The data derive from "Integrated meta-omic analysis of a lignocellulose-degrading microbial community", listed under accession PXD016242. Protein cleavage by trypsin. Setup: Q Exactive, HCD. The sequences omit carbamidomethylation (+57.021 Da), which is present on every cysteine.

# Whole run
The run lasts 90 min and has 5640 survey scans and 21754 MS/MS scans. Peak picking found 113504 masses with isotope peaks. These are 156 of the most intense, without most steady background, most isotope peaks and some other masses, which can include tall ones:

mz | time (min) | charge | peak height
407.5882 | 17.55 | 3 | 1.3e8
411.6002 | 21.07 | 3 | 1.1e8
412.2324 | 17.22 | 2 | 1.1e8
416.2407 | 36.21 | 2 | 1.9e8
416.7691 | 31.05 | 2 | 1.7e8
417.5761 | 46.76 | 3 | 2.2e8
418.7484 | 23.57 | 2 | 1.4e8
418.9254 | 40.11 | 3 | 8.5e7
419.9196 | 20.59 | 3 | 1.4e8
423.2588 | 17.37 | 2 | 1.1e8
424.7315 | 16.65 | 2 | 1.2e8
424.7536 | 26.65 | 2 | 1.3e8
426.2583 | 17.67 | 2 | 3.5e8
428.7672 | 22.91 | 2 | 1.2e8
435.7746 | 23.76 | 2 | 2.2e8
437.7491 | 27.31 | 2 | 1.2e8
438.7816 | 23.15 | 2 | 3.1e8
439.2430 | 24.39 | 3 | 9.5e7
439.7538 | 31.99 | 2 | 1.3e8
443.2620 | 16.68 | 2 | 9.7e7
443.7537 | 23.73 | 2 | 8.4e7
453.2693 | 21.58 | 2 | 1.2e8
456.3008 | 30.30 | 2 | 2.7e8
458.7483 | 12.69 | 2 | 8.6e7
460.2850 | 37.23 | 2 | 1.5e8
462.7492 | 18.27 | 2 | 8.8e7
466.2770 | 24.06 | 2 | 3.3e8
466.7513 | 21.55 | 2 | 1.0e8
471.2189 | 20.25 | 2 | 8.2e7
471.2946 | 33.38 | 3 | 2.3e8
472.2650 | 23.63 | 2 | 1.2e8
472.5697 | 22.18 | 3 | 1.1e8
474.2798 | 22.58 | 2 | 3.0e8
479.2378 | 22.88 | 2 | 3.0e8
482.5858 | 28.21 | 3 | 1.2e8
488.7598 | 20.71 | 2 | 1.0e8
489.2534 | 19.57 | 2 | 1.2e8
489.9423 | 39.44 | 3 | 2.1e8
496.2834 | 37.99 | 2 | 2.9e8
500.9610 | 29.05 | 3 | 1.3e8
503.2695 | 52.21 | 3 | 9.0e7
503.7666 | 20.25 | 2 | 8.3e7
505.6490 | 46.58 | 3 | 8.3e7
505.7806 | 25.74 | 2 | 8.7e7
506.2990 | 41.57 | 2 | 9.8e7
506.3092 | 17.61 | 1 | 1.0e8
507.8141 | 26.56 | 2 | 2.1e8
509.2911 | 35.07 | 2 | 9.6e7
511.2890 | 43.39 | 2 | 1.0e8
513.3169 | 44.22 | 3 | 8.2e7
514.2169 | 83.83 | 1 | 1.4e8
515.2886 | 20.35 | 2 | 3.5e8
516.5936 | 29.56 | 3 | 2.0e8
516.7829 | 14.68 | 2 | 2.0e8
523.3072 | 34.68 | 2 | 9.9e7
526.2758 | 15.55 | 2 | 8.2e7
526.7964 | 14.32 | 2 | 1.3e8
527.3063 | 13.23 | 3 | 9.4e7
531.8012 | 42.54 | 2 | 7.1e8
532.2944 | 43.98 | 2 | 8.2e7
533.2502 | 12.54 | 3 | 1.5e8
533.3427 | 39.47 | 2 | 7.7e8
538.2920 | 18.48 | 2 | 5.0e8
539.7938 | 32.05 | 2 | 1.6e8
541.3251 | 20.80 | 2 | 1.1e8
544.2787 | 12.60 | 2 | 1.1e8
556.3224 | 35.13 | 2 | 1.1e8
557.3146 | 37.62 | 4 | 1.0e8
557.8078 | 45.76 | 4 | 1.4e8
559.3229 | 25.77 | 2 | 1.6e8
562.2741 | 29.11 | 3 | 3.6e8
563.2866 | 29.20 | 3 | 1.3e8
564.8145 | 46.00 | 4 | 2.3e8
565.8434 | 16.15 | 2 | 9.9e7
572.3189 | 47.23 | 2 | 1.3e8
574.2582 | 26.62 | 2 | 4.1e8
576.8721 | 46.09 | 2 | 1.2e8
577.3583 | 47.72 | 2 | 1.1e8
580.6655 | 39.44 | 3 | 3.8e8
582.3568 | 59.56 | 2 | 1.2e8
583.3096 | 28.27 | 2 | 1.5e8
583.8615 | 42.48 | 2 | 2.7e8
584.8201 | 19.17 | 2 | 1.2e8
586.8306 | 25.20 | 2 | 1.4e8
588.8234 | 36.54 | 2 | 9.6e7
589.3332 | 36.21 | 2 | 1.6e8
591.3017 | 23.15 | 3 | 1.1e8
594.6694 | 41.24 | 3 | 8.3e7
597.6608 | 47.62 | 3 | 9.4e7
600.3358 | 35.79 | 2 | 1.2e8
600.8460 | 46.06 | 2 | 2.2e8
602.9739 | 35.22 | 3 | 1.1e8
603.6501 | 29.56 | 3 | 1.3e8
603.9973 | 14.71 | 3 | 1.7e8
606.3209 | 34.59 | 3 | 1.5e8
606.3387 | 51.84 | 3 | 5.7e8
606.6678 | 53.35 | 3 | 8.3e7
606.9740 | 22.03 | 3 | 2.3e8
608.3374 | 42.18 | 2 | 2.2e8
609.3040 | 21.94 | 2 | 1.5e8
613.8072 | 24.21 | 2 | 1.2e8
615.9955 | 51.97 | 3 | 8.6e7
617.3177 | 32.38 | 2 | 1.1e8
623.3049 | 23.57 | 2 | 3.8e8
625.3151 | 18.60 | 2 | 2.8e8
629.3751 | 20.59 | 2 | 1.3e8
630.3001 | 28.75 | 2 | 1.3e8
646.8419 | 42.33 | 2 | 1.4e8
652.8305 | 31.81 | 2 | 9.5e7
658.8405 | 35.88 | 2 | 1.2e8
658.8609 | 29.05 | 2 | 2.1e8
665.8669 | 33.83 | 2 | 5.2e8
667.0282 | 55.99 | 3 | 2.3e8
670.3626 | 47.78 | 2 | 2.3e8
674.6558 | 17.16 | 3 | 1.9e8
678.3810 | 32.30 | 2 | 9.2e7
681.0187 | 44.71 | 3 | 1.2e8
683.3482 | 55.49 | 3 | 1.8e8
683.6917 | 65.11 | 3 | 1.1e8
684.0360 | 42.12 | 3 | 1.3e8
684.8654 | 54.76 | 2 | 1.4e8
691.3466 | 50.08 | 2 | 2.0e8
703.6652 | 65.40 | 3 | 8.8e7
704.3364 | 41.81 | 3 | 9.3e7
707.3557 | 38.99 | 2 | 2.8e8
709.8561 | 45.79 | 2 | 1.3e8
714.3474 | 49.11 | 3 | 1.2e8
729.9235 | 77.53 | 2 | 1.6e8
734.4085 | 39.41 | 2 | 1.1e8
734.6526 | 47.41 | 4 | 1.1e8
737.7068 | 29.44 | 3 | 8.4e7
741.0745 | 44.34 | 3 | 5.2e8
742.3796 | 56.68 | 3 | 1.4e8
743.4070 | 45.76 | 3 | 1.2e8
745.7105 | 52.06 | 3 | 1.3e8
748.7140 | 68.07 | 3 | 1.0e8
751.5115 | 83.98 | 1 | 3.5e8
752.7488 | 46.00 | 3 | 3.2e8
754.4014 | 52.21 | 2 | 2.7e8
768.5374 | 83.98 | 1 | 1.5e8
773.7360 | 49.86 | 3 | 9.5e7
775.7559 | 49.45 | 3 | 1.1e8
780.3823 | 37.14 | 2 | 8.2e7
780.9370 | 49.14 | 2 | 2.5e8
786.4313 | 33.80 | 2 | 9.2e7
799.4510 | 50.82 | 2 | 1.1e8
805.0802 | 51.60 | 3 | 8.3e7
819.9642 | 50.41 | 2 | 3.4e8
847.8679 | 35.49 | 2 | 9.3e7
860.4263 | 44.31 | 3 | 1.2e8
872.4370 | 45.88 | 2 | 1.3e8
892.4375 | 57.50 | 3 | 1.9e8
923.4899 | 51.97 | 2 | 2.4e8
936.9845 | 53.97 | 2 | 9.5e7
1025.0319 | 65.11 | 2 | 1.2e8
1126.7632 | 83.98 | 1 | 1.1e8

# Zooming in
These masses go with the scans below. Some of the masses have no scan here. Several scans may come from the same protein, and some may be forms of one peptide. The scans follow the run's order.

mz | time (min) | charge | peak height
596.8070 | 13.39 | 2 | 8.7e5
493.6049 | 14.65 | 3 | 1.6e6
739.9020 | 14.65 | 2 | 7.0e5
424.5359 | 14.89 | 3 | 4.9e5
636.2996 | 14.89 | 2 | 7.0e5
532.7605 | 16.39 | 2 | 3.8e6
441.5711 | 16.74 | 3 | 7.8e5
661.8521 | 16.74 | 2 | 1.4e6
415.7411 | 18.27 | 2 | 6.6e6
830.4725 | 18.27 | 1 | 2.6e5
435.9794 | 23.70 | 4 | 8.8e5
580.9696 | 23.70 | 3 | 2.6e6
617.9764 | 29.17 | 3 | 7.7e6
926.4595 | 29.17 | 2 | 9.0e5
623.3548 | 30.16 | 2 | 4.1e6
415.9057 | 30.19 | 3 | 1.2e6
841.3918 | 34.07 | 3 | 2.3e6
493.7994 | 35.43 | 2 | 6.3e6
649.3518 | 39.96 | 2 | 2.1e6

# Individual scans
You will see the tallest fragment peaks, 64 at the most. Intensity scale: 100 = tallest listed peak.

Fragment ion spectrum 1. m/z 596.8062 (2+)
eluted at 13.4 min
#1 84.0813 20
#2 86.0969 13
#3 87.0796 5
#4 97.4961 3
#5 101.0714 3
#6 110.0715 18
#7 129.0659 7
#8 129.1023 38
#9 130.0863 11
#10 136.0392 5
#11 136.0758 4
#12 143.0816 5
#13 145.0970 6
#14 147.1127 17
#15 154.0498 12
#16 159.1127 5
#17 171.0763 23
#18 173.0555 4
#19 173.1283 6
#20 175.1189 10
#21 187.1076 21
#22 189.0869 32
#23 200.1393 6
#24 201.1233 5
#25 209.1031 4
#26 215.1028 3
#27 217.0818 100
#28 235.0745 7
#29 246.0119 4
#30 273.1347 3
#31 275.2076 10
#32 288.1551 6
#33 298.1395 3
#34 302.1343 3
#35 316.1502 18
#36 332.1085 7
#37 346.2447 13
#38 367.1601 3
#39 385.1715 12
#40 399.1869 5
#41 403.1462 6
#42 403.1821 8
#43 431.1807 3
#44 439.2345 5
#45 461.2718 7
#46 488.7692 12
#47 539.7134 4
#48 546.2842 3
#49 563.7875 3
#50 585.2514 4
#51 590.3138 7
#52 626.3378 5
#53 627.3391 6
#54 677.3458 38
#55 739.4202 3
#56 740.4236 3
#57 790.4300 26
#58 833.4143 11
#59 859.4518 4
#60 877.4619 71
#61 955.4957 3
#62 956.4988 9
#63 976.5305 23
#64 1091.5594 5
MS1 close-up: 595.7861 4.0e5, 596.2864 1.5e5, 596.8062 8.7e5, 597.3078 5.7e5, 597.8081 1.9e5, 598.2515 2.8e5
Explained peaks:
147.11	y_1 +K
275.21	y_2 +K
346.24	y_3 +A
461.27	y_4 +D
590.31	y_5 +E
677.35	y_6 +S
790.43	y_7 +L
877.46	y_8 +S
439.23	y_8²⁺
976.53	y_9 +V
488.77	y_9²⁺
1091.56	y_10 +D
546.28	y_10²⁺
217.08	b_2 +TD
316.15	b_3 +V
403.18	b_4 +S
129.10	y_1-H2O
130.09	y_1-NH3
859.45	y_8-H2O
298.14	b_3-H2O
385.17	b_4-H2O
189.09	a_2
288.16	a_3
159.11	VS-CO internal
173.13	SL-CO internal
187.11	VS internal
200.14	AK internal
201.12	SL internal
215.10	DV internal
302.13	DVS internal
332.11	SED internal
403.15	SEDA internal
84.08	imm K-NH3
86.10	imm L/I
ID: TDVSLSEDAKK
Certainty: 0.99
Runners-up: none

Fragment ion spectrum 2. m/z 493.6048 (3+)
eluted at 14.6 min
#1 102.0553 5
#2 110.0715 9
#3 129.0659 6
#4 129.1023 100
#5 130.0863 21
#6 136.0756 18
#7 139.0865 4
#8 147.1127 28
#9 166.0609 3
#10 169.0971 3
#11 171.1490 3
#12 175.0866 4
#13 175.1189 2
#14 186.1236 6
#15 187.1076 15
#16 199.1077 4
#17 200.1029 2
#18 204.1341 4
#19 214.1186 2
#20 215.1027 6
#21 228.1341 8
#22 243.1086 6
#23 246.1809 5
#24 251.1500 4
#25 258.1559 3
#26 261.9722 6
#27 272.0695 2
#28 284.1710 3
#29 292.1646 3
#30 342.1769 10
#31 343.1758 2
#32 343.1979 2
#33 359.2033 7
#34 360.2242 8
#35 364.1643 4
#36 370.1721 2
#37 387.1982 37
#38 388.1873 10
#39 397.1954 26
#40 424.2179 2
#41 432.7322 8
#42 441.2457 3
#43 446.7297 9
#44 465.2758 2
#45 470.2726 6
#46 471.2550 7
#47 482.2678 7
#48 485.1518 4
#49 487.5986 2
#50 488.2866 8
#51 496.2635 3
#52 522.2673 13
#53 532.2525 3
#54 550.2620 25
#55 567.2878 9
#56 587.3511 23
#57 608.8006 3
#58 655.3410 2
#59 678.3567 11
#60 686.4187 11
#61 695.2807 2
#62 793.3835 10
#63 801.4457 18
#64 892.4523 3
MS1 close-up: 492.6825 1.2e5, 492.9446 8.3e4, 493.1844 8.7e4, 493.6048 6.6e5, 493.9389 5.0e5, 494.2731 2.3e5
Explained peaks:
147.11	y_1 +K
246.18	y_2 +V
360.22	y_3 +N
488.29	y_4 +Q
587.35	y_5 +V
686.42	y_6 +V
801.45	y_7 +D
465.28	y_8²⁺ +K
258.16	b_2 +RT
387.20	b_3 +E
550.26	b_4 +Y
678.36	b_5 +K
793.38	b_6 +D
397.20	b_6²⁺
892.45	b_7 +V
446.73	b_7²⁺
496.26	b_8²⁺ +V
129.10	y_1-H2O
130.09	y_1-NH3
343.20	y_3-NH3
470.27	y_4-H2O
471.26	y_4-NH3
370.17	b_3-NH3
532.25	b_4-H2O
388.19	b_6-H2O²⁺
608.80	b_10-NH3²⁺
359.20	a_3
522.27	a_4
487.60	precursor-H2O³⁺
186.12	NV-CO internal
187.11	DV-CO internal
214.12	NV internal
215.10	DV internal
228.13	VQ internal
243.11	QN internal
292.16	YK internal
342.18	VQN internal
441.25	VVQN internal
102.06	imm E
136.08	imm Y
ID: RTEYKDVVQNVK
Certainty: 0.99
Runners-up: none

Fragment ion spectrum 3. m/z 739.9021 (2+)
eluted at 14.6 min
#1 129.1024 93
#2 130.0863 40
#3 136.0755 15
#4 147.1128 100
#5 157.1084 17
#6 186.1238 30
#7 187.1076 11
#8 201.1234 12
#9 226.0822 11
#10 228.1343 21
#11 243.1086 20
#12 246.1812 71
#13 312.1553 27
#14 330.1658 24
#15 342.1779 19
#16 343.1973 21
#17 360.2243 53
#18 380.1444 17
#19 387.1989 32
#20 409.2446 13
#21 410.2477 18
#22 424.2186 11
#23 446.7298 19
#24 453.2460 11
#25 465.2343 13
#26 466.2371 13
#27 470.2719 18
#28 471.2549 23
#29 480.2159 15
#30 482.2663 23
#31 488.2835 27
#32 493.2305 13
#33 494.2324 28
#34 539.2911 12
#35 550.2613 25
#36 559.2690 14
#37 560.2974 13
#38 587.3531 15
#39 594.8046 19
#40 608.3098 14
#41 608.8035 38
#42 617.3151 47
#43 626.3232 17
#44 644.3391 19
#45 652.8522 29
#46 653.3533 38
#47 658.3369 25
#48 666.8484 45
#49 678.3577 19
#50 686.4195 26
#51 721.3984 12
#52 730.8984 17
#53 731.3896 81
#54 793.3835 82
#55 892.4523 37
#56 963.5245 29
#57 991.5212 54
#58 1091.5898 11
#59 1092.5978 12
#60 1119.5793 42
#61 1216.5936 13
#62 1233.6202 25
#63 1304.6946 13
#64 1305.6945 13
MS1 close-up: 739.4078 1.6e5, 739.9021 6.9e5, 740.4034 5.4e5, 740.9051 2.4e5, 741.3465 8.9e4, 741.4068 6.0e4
The same neutral mass as scan 2, at another charge and at about the same time. The peaks in common include scan 2's b_7, b_7²⁺, y_1, y_2, y_3, y_4, y_5 and y_6.
Explained peaks:
147.11	y_1 +K
246.18	y_2 +V
360.22	y_3 +N
488.28	y_4 +Q
587.35	y_5 +V
686.42	y_6 +V
1092.60	y_9 +YKD
387.20	b_3 +RTE
550.26	b_4 +Y
678.36	b_5 +K
793.38	b_6 +D
892.45	b_7 +V
446.73	b_7²⁺
991.52	b_8 +V
1119.58	b_9 +Q
560.30	b_9²⁺
1233.62	b_10 +N
617.32	b_10²⁺
666.85	b_11²⁺ +V
129.10	y_1-H2O
130.09	y_1-NH3
343.20	y_3-NH3
470.27	y_4-H2O
471.25	y_4-NH3
1304.69	y_11-H2O
652.85	y_11-H2O²⁺
1216.59	b_10-NH3
608.31	b_10-H2O²⁺
608.80	b_10-NH3²⁺
658.34	b_11-NH3²⁺
963.52	a_8
1091.59	a_9
730.90	precursor-H2O²⁺
731.39	precursor-NH3²⁺
228.13	VQ internal
243.11	QN internal
342.18	VQN internal
136.08	imm Y
653.35	y_11-H2O²⁺ M+1
1305.69	y_11-H2O M+1
ID: RTEYKDVVQNVK
Certainty: 0.99
Runners-up: none

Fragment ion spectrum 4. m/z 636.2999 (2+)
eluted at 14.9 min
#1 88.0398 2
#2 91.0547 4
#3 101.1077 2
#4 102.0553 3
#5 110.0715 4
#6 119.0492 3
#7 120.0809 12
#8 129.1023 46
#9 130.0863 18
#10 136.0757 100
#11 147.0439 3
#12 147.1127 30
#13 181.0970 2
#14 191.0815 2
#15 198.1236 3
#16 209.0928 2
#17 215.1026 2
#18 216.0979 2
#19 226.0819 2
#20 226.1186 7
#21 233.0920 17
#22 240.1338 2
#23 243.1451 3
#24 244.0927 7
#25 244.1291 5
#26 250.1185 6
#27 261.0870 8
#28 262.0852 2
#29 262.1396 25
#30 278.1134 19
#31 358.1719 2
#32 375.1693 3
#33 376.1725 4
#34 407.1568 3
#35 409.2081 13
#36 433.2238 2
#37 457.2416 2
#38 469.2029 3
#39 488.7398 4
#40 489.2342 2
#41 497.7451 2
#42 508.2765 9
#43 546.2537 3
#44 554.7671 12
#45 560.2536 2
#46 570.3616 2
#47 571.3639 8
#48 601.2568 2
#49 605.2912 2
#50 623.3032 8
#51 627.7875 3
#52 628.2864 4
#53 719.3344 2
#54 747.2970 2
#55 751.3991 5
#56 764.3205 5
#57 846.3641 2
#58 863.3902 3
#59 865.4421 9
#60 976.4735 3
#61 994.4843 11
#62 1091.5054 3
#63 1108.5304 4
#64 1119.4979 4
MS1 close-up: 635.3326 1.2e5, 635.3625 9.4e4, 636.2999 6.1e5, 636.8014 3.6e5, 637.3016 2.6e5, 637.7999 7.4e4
Explained peaks:
147.11	y_1 +K
262.14	y_2 +D
409.21	y_3 +F
508.28	y_4 +V
623.30	y_5 +D
751.40	y_6 +K
865.44	y_7 +N
433.22	y_7²⁺
994.48	y_8 +E
497.75	y_8²⁺
1108.53	y_9 +N
554.77	y_9²⁺
278.11	b_2 +YN
407.16	b_3 +E
764.32	b_6 +NKD
863.39	b_7 +V
129.10	y_1-H2O
130.09	y_1-NH3
244.13	y_2-H2O
605.29	y_5-H2O
976.47	y_8-H2O
488.74	y_8-H2O²⁺
489.23	y_8-NH3²⁺
1091.51	y_9-NH3
546.25	y_9-NH3²⁺
261.09	b_2-NH3
747.30	b_6-NH3
846.36	b_7-NH3
250.12	a_2
627.79	precursor-NH3²⁺
215.10	DV internal
216.10	NE-CO internal
226.08	NE-H2O internal
243.15	NK internal
244.09	NE internal
358.17	NKD internal
457.24	NKDV internal
88.04	imm D
101.11	imm K
102.06	imm E
120.08	imm F
136.08	imm Y
628.29	precursor-NH3²⁺ M+1
ID: YNENKDVFDK
Certainty: 0.99
Runners-up: none

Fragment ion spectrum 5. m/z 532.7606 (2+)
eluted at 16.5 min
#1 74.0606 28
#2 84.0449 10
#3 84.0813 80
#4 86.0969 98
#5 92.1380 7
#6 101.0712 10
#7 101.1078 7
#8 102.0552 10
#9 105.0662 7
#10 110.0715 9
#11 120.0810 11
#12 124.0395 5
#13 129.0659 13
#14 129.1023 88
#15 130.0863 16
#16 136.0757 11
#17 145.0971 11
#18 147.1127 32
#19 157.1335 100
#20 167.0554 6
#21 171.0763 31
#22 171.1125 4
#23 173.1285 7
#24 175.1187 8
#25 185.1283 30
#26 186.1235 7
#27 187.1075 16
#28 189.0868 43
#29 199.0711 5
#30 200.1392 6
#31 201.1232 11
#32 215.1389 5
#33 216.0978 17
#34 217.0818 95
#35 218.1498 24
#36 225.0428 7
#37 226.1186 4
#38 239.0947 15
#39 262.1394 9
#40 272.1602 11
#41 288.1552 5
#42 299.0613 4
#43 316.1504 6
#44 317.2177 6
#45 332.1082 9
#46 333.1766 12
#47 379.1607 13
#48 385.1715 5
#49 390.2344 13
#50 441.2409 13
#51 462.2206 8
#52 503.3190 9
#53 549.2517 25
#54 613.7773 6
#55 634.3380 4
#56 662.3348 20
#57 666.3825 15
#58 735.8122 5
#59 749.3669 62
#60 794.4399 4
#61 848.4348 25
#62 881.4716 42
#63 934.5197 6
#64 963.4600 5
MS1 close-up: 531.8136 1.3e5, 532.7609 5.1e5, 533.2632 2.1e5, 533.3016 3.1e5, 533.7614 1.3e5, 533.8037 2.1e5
Compared with scan 1, the neutral mass is about 128.09 Da lighter. The peaks in common include scan 1's b_2, b_3 and y_1. Shifted by that mass: scan 1's y_3 to 218.15 (y_2 here), y_4 to 333.18 (y_3 here), y_5 to 462.22 (y_4 here), y_6 to 549.25 (y_5 here), y_7 to 662.33 (y_6 here).
Explained peaks:
147.11	y_1 +K
218.15	y_2 +A
333.18	y_3 +D
462.22	y_4 +E
549.25	y_5 +S
662.33	y_6 +L
749.37	y_7 +S
848.43	y_8 +V
963.46	y_9 +D
217.08	b_2 +TD
316.15	b_3 +V
129.10	y_1-H2O
130.09	y_1-NH3
200.14	y_2-H2O
201.12	y_2-NH3
199.07	b_2-H2O
385.17	b_4-H2O
74.06	a_1
189.09	a_2
288.16	a_3
187.11	VS internal
332.11	SED internal
84.04	imm E-H2O
84.08	imm K-NH3
86.10	imm L/I
101.11	imm K
102.06	imm E
ID: TDVSLSEDAK
Certainty: 0.99
Runners-up: none

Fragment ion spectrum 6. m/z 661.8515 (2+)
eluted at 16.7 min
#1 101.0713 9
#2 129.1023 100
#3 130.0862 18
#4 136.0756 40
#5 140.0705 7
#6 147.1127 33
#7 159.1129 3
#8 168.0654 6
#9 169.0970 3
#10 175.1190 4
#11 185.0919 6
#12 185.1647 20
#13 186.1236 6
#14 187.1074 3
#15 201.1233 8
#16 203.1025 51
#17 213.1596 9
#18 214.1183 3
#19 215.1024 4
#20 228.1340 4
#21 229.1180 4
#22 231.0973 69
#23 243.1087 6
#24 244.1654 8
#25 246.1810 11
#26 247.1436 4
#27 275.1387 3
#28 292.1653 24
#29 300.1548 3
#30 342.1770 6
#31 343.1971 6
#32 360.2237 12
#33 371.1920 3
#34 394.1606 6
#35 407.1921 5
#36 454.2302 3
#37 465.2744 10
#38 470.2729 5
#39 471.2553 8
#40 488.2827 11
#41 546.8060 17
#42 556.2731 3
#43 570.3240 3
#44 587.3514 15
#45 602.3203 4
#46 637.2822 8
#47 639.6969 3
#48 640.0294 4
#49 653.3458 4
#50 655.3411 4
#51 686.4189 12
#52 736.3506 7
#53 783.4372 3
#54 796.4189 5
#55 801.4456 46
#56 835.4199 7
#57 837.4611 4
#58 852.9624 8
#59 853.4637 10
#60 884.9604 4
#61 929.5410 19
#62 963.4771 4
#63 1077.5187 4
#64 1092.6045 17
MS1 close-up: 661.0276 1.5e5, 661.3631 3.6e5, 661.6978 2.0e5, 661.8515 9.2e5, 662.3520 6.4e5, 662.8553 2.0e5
Relative to scan 3, this peptide measures about 156.10 Da lighter. The peaks in common include scan 3's y_1, y_2, y_3, y_4, y_5, y_6 and y_9. Shifted by that mass: scan 3's b_3 to 231.10 (b_2 here), b_4 to 394.16 (b_3 here), b_6 to 637.28 (b_5 here), b_7 to 736.35 (b_6 here), b_8 to 835.42 (b_7 here).
Explained peaks:
147.11	y_1 +K
246.18	y_2 +V
360.22	y_3 +N
488.28	y_4 +Q
587.35	y_5 +V
686.42	y_6 +V
801.45	y_7 +D
929.54	y_8 +K
465.27	y_8²⁺
1092.60	y_9 +Y
546.81	y_9²⁺
231.10	b_2 +TE
394.16	b_3 +Y
637.28	b_5 +KD
736.35	b_6 +V
835.42	b_7 +V
963.48	b_8 +Q
1077.52	b_9 +N
129.10	y_1-H2O
130.09	y_1-NH3
343.20	y_3-NH3
470.27	y_4-H2O
471.26	y_4-NH3
570.32	y_5-NH3
783.44	y_7-H2O
602.32	y_10-H2O²⁺
203.10	a_2
186.12	NV-CO internal
187.11	DV-CO internal
214.12	NV internal
215.10	DV internal
228.13	VQ internal
243.11	QN internal
292.17	YK internal
342.18	VQN internal
407.19	YKD internal
101.07	imm Q
136.08	imm Y
ID: TEYKDVVQNVK
Certainty: 0.99
Runners-up: none

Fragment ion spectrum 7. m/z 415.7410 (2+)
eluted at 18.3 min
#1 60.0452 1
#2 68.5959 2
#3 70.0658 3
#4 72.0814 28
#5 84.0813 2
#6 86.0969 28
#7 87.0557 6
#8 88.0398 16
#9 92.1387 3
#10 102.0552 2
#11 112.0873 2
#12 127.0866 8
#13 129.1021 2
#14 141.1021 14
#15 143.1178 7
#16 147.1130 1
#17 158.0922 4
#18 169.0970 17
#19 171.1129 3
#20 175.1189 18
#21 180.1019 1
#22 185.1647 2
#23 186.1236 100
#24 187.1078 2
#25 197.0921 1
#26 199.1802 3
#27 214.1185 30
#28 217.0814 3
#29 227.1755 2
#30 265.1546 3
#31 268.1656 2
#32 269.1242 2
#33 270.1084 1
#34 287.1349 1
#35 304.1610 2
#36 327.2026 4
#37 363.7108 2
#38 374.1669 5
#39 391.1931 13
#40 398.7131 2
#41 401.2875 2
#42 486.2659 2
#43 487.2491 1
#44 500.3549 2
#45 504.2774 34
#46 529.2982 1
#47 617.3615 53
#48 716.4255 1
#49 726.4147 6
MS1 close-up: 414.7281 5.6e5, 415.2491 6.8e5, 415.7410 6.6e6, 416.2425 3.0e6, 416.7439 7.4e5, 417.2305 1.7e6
Explained peaks:
175.12	y_1 +R
304.16	y_2 +E
391.19	y_3 +S
504.28	y_4 +L
617.36	y_5 +I
716.43	y_6 +V
214.12	b_2 +NV
327.20	b_3 +I
158.09	y_1-NH3
287.13	y_2-NH3
374.17	y_3-NH3
486.27	y_4-H2O
487.25	y_4-NH3
197.09	b_2-NH3
87.06	a_1
186.12	a_2
199.18	IL-CO internal
217.08	SE internal
227.18	IL internal
60.05	imm S
72.08	imm V
86.10	imm L/I
102.06	imm E
112.09	imm R-NH3
ID: NVILSER
Certainty: 0.99
Runners-up: none

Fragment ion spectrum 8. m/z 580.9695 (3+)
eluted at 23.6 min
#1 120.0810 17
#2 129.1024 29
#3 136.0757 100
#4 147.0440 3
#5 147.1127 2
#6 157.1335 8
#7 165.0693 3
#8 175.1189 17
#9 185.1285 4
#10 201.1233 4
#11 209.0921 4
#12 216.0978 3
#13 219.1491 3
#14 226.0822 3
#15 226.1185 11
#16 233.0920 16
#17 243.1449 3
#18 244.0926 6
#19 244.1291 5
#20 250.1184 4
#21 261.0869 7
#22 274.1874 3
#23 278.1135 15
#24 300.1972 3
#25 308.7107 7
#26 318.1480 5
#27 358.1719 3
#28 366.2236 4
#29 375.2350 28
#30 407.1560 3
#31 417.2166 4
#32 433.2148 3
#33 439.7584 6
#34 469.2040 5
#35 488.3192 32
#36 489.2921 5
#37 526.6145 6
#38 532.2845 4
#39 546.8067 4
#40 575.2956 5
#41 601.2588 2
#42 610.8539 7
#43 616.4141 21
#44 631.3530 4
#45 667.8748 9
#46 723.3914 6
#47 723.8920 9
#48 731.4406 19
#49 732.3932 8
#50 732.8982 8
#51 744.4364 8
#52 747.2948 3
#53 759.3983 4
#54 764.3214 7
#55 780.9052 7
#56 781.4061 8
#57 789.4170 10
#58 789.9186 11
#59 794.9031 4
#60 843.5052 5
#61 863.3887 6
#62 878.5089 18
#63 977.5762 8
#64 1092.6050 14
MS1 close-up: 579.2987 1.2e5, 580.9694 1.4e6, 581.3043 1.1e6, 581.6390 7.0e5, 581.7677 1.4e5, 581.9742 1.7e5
Compared with scan 4, the neutral mass is about 469.30 Da heavier. Recurring here: scan 4's b_2, b_3, b_6 and b_7. Moved by the same mass: scan 4's y_1 to 616.41 (y_5 here), y_2 to 731.44 (y_6 here), y_3 to 878.51 (y_7 here), y_4 to 977.58 (y_8 here), y_5 to 1092.61 (y_9 here).
Explained peaks:
175.12	y_1 +R
274.19	y_2 +V
375.24	y_3 +T
488.32	y_4 +I
616.41	y_5 +K
308.71	y_5²⁺
731.44	y_6 +D
366.22	y_6²⁺
878.51	y_7 +F
439.76	y_7²⁺
977.58	y_8 +V
489.29	y_8²⁺
1092.61	y_9 +D
546.81	y_9²⁺
610.85	y_10²⁺ +K
667.87	y_11²⁺ +N
732.39	y_12²⁺ +E
789.42	y_13²⁺ +N
526.61	y_13³⁺
278.11	b_2 +YN
407.16	b_3 +E
764.32	b_6 +NKD
863.39	b_7 +V
300.20	y_5-NH3²⁺
723.39	y_12-H2O²⁺
780.91	y_13-NH3²⁺
261.09	b_2-NH3
747.29	b_6-NH3
250.12	a_2
575.30	precursor-NH3³⁺
201.12	TV internal
216.10	NE-CO internal
226.08	NE-H2O internal
243.14	NK internal
244.09	NE internal
244.13	KD internal
358.17	NKD internal
120.08	imm F
136.08	imm Y
723.89	y_12-H2O²⁺ M+1
732.90	y_12²⁺ M+1
781.41	y_13-NH3²⁺ M+1
789.92	y_13²⁺ M+1
ID: YNENKDVFDKITVR
Certainty: 0.99
Runners-up: none

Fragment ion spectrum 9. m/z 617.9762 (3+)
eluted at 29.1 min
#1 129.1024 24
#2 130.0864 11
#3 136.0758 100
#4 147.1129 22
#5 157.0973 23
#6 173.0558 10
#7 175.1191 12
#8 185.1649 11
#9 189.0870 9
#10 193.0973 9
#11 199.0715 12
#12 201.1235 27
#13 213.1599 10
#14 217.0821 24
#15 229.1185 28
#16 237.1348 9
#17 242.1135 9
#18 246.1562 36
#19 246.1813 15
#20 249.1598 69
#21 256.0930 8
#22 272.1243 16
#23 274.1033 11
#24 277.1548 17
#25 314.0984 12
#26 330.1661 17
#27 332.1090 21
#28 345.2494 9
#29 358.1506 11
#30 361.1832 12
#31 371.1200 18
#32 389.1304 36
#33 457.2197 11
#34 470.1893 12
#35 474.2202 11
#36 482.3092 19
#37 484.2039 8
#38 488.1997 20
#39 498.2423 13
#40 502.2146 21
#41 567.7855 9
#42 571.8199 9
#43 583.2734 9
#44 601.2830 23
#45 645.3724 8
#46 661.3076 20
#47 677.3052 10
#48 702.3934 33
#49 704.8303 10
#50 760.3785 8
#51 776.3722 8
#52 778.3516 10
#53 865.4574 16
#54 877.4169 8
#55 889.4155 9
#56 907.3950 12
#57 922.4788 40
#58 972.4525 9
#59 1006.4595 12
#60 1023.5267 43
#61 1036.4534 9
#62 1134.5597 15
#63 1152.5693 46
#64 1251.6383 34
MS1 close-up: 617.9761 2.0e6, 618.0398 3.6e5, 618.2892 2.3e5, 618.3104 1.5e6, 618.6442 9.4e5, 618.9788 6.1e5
Explained peaks:
147.11	y_1 +K
246.18	y_2 +V
345.25	y_3 +V
482.31	y_4 +H
645.37	y_5 +Y
702.39	y_6 +G
865.46	y_7 +Y
922.48	y_8 +G
1023.53	y_9 +T
1152.57	y_10 +E
1251.64	y_11 +V
157.10	b_2 +VG
272.12	b_3 +D
488.20	b_5 +TD
601.28	b_6 +I
130.09	y_1-NH3
1134.56	y_10-H2O
567.79	y_10-H2O²⁺
470.19	b_5-H2O
583.27	b_6-H2O
129.10	a_2
173.06	GD internal
185.16	IV-CO internal
189.09	DT-CO internal
199.07	DT-H2O internal
201.12	DI-CO internal
213.16	IV internal
217.08	DT internal
229.12	DI internal
237.13	HV internal
256.09	GDT-H2O internal
274.10	GDT internal
314.10	DTD-H2O internal
330.17	TDI internal
332.11	DTD internal
358.15	GYH internal
389.13	GDTD internal
457.22	GYHV internal
136.08	imm Y
ID: VGDTDIVETGYGYHVVK
Certainty: 0.99
Runners-up: none

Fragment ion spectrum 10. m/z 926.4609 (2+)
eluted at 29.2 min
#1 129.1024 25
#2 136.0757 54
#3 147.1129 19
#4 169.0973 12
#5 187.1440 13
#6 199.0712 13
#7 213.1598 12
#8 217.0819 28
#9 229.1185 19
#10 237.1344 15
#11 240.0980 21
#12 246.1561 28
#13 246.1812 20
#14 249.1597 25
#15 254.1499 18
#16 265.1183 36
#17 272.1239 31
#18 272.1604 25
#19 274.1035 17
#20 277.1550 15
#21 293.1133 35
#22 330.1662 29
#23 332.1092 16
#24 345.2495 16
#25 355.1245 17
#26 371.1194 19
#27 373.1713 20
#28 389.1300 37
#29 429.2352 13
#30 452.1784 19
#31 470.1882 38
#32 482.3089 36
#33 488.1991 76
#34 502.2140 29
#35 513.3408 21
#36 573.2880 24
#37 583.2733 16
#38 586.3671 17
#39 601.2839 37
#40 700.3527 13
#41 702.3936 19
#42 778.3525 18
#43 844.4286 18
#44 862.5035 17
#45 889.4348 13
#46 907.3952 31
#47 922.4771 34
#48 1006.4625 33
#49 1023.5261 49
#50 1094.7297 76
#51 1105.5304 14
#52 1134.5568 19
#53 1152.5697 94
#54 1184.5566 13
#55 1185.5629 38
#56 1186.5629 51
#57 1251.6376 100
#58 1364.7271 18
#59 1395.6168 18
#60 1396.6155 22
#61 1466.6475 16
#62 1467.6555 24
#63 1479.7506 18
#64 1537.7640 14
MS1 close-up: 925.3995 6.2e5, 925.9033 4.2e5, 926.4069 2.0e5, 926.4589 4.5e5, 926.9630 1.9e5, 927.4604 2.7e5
The same neutral mass as scan 9, in a different charge state and at about the same time. Recurring here: that scan's y_2, y_3, y_4, y_6, y_8, y_9, y_10 and y_11.
Explained peaks:
147.11	y_1 +K
246.18	y_2 +V
345.25	y_3 +V
482.31	y_4 +H
702.39	y_6 +GY
922.48	y_8 +GY
1023.53	y_9 +T
1152.57	y_10 +E
1251.64	y_11 +V
1364.73	y_12 +I
1479.75	y_13 +D
272.12	b_3 +VGD
373.17	b_4 +T
488.20	b_5 +D
601.28	b_6 +I
700.35	b_7 +V
1134.56	y_10-H2O
470.19	b_5-H2O
583.27	b_6-H2O
129.10	a_2
573.29	a_6
199.07	DT-H2O internal
213.16	IV internal
217.08	DT internal
229.12	DI internal
237.13	HV internal
274.10	GDT internal
330.17	TDI internal
332.11	DTD internal
389.13	GDTD internal
429.24	TDIV internal
136.08	imm Y
ID: VGDTDIVETGYGYHVVK
Certainty: 0.99
Runners-up: none

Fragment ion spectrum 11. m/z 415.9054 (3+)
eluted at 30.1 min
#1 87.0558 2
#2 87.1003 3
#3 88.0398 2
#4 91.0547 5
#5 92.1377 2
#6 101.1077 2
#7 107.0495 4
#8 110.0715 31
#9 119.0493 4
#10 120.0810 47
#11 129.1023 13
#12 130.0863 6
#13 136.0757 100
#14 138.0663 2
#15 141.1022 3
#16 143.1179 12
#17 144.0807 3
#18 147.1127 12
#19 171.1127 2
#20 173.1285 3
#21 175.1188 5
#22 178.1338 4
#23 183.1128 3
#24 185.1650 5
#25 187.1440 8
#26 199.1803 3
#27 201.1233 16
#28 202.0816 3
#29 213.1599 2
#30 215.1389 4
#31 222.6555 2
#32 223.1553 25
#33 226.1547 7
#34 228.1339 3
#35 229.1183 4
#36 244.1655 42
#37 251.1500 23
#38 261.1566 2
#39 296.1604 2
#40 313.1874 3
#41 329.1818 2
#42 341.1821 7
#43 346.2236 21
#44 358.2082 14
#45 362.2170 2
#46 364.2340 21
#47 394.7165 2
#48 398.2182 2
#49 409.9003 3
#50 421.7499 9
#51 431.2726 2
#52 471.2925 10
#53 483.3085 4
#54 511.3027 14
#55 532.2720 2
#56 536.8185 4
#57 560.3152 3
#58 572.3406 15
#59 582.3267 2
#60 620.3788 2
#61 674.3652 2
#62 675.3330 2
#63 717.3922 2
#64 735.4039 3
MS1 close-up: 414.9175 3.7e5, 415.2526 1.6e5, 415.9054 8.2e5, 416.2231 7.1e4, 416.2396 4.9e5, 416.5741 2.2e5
Explained peaks:
147.11	y_1 +K
244.17	y_2 +P
358.21	y_3 +N
471.29	y_4 +I
572.34	y_5 +T
735.40	y_6 +Y
251.15	b_2 +HI
364.23	b_3 +I
511.30	b_4 +F
674.37	b_5 +Y
129.10	y_1-H2O
130.09	y_1-NH3
226.15	y_2-H2O
341.18	y_3-NH3
717.39	y_6-H2O
346.22	b_3-H2O
223.16	a_2
483.31	a_4
409.90	precursor-H2O³⁺
187.14	TI-CO internal
215.14	TI internal
228.13	IN internal
329.18	TIN internal
87.06	imm N
101.11	imm K
110.07	imm H
120.08	imm F
136.08	imm Y
ID: HIIFYTINPK
Certainty: 0.99
Runners-up: none

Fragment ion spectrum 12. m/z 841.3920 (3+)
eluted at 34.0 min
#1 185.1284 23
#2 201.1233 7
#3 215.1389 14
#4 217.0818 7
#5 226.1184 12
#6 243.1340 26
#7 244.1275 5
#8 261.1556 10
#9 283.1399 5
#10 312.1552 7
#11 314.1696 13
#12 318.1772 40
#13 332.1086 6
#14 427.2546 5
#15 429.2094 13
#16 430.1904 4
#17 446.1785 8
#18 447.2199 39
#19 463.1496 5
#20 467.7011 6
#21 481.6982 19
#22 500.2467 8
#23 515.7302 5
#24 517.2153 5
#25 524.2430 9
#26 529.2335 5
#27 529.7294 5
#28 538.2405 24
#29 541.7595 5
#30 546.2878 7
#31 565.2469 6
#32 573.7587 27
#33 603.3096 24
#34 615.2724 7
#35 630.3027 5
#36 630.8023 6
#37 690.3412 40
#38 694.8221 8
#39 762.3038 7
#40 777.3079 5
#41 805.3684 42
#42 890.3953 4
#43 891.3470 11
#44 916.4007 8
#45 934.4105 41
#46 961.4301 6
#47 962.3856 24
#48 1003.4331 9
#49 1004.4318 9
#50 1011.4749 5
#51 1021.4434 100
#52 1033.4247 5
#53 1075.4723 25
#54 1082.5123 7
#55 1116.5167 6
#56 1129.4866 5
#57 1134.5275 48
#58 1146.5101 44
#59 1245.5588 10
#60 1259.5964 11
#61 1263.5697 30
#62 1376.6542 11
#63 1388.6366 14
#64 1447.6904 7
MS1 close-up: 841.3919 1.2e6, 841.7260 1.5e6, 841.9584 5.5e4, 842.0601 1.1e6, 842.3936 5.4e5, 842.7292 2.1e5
Explained peaks:
261.16	y_2 +NK
318.18	y_3 +G
447.22	y_4 +E
546.29	y_5 +V
603.31	y_6 +G
690.34	y_7 +S
805.37	y_8 +D
934.41	y_9 +E
1021.44	y_10 +S
1134.53	y_11 +L
1263.57	y_12 +E
1376.65	y_13 +L
1447.69	y_14 +A
500.25	b_5
615.27	b_6 +D
762.30	b_7 +M(ox)
891.35	b_8 +E
446.18	b_8²⁺
962.39	b_9 +A
481.70	b_9²⁺
1075.47	b_10 +L
538.24	b_10²⁺
1146.51	b_11 +A
573.76	b_11²⁺
1259.60	b_12 +L
630.30	b_12²⁺
1388.64	b_13 +E
694.82	b_13²⁺
244.13	y_2-NH3
429.21	y_4-H2O
430.19	y_4-NH3
916.40	y_9-H2O
1003.43	y_10-H2O
1116.52	y_11-H2O
1245.56	y_12-H2O
1011.47	b_10-CH4SO
529.23	b_10-H2O²⁺
529.73	b_10-NH3²⁺
1082.51	b_11-CH4SO
1129.49	b_11-NH3
565.25	b_11-NH3²⁺
185.13	AL internal
201.12	LS internal
215.14	LE-CO internal
217.08	SE internal
243.13	LE internal
314.17	EAL internal
332.11	SED internal
427.25	LALE internal
463.15	DM(ox)EA internal
630.80	b_12²⁺ M+1
1004.43	y_10-H2O M+1
ID: ANKGEDM(ox)EALALELSEDSGVEGNK
Certainty: 0.99
Runners-up: none

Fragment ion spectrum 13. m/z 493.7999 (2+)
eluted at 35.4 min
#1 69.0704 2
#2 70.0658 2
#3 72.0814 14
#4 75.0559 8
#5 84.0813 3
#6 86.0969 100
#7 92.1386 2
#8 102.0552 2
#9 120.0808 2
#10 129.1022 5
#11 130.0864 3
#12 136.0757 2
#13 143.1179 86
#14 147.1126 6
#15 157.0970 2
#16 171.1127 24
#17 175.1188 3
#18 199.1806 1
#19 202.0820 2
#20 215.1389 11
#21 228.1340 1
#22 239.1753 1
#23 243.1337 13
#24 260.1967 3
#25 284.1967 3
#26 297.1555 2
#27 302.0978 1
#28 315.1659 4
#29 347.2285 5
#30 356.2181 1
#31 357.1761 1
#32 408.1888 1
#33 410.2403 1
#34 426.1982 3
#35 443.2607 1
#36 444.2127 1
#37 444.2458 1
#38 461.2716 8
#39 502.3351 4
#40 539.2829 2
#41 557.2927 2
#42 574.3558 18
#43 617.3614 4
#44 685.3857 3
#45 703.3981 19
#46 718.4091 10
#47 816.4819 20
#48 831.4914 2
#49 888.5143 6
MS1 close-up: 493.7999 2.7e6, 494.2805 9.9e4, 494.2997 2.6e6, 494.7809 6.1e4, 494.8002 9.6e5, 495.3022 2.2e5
Explained peaks:
147.11	y_1 +K
260.20	y_2 +L
347.23	y_3 +S
461.27	y_4 +N
574.36	y_5 +I
703.40	y_6 +E
816.48	y_7 +L
171.11	b_2 +GI
284.20	b_3 +L
129.10	y_1-H2O
130.09	y_1-NH3
443.26	y_4-H2O
444.25	y_4-NH3
685.39	y_6-H2O
143.12	a_2
202.08	NS internal
215.14	LE-CO internal
228.13	IN internal
243.13	LE internal
297.16	INS-H2O internal
315.17	INS internal
356.22	ILE internal
357.18	EIN internal
84.08	imm K-NH3
86.10	imm L/I
102.06	imm E
ID: GILEINSLK
Certainty: 0.99
Runners-up: none

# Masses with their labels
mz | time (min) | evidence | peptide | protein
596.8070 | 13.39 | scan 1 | TDVSLSEDAKK | PpiC-type peptidyl-prolyl cis-trans isomerase (A3DIQ3)
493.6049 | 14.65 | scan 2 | RTEYKDVVQNVK | PpiC-type peptidyl-prolyl cis-trans isomerase (A3DIQ3)
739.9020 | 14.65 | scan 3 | RTEYKDVVQNVK | PpiC-type peptidyl-prolyl cis-trans isomerase (A3DIQ3)
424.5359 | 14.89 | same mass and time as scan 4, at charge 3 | YNENKDVFDK | PpiC-type peptidyl-prolyl cis-trans isomerase (A3DIQ3)
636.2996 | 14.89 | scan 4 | YNENKDVFDK | PpiC-type peptidyl-prolyl cis-trans isomerase (A3DIQ3)
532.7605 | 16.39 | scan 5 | TDVSLSEDAK | PpiC-type peptidyl-prolyl cis-trans isomerase (A3DIQ3)
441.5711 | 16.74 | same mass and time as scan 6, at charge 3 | TEYKDVVQNVK | PpiC-type peptidyl-prolyl cis-trans isomerase (A3DIQ3)
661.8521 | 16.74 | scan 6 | TEYKDVVQNVK | PpiC-type peptidyl-prolyl cis-trans isomerase (A3DIQ3)
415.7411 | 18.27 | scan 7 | NVILSER | PpiC-type peptidyl-prolyl cis-trans isomerase (A3DIQ3)
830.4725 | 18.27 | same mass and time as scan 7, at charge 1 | NVILSER | PpiC-type peptidyl-prolyl cis-trans isomerase (A3DIQ3)
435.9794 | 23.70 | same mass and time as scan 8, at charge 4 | YNENKDVFDKITVR | PpiC-type peptidyl-prolyl cis-trans isomerase (A3DIQ3)
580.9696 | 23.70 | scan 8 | YNENKDVFDKITVR | PpiC-type peptidyl-prolyl cis-trans isomerase (A3DIQ3)
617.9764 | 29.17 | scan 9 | VGDTDIVETGYGYHVVK | PpiC-type peptidyl-prolyl cis-trans isomerase (A3DIQ3)
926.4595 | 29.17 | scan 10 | VGDTDIVETGYGYHVVK | PpiC-type peptidyl-prolyl cis-trans isomerase (A3DIQ3)
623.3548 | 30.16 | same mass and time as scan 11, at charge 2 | HIIFYTINPK | PpiC-type peptidyl-prolyl cis-trans isomerase (A3DIQ3)
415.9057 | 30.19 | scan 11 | HIIFYTINPK | PpiC-type peptidyl-prolyl cis-trans isomerase (A3DIQ3)
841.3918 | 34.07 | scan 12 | ANKGEDM(ox)EALALELSEDSGVEGNK | PpiC-type peptidyl-prolyl cis-trans isomerase (A3DIQ3)
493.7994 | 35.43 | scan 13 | GILEINSLK | PpiC-type peptidyl-prolyl cis-trans isomerase (A3DIQ3)
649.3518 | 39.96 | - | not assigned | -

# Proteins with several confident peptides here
- Scans 1, 2, 3, 4, 5, 6, 7, 8, 9, 10, 11, 12 and 13: 11 peptides of PpiC-type peptidyl-prolyl cis-trans isomerase (Cthe_2633, A3DIQ3, Acetivibrio thermocellus). These scans cover residues 201-235, 248-280, 298-314 and 318-336 of its 364 residues.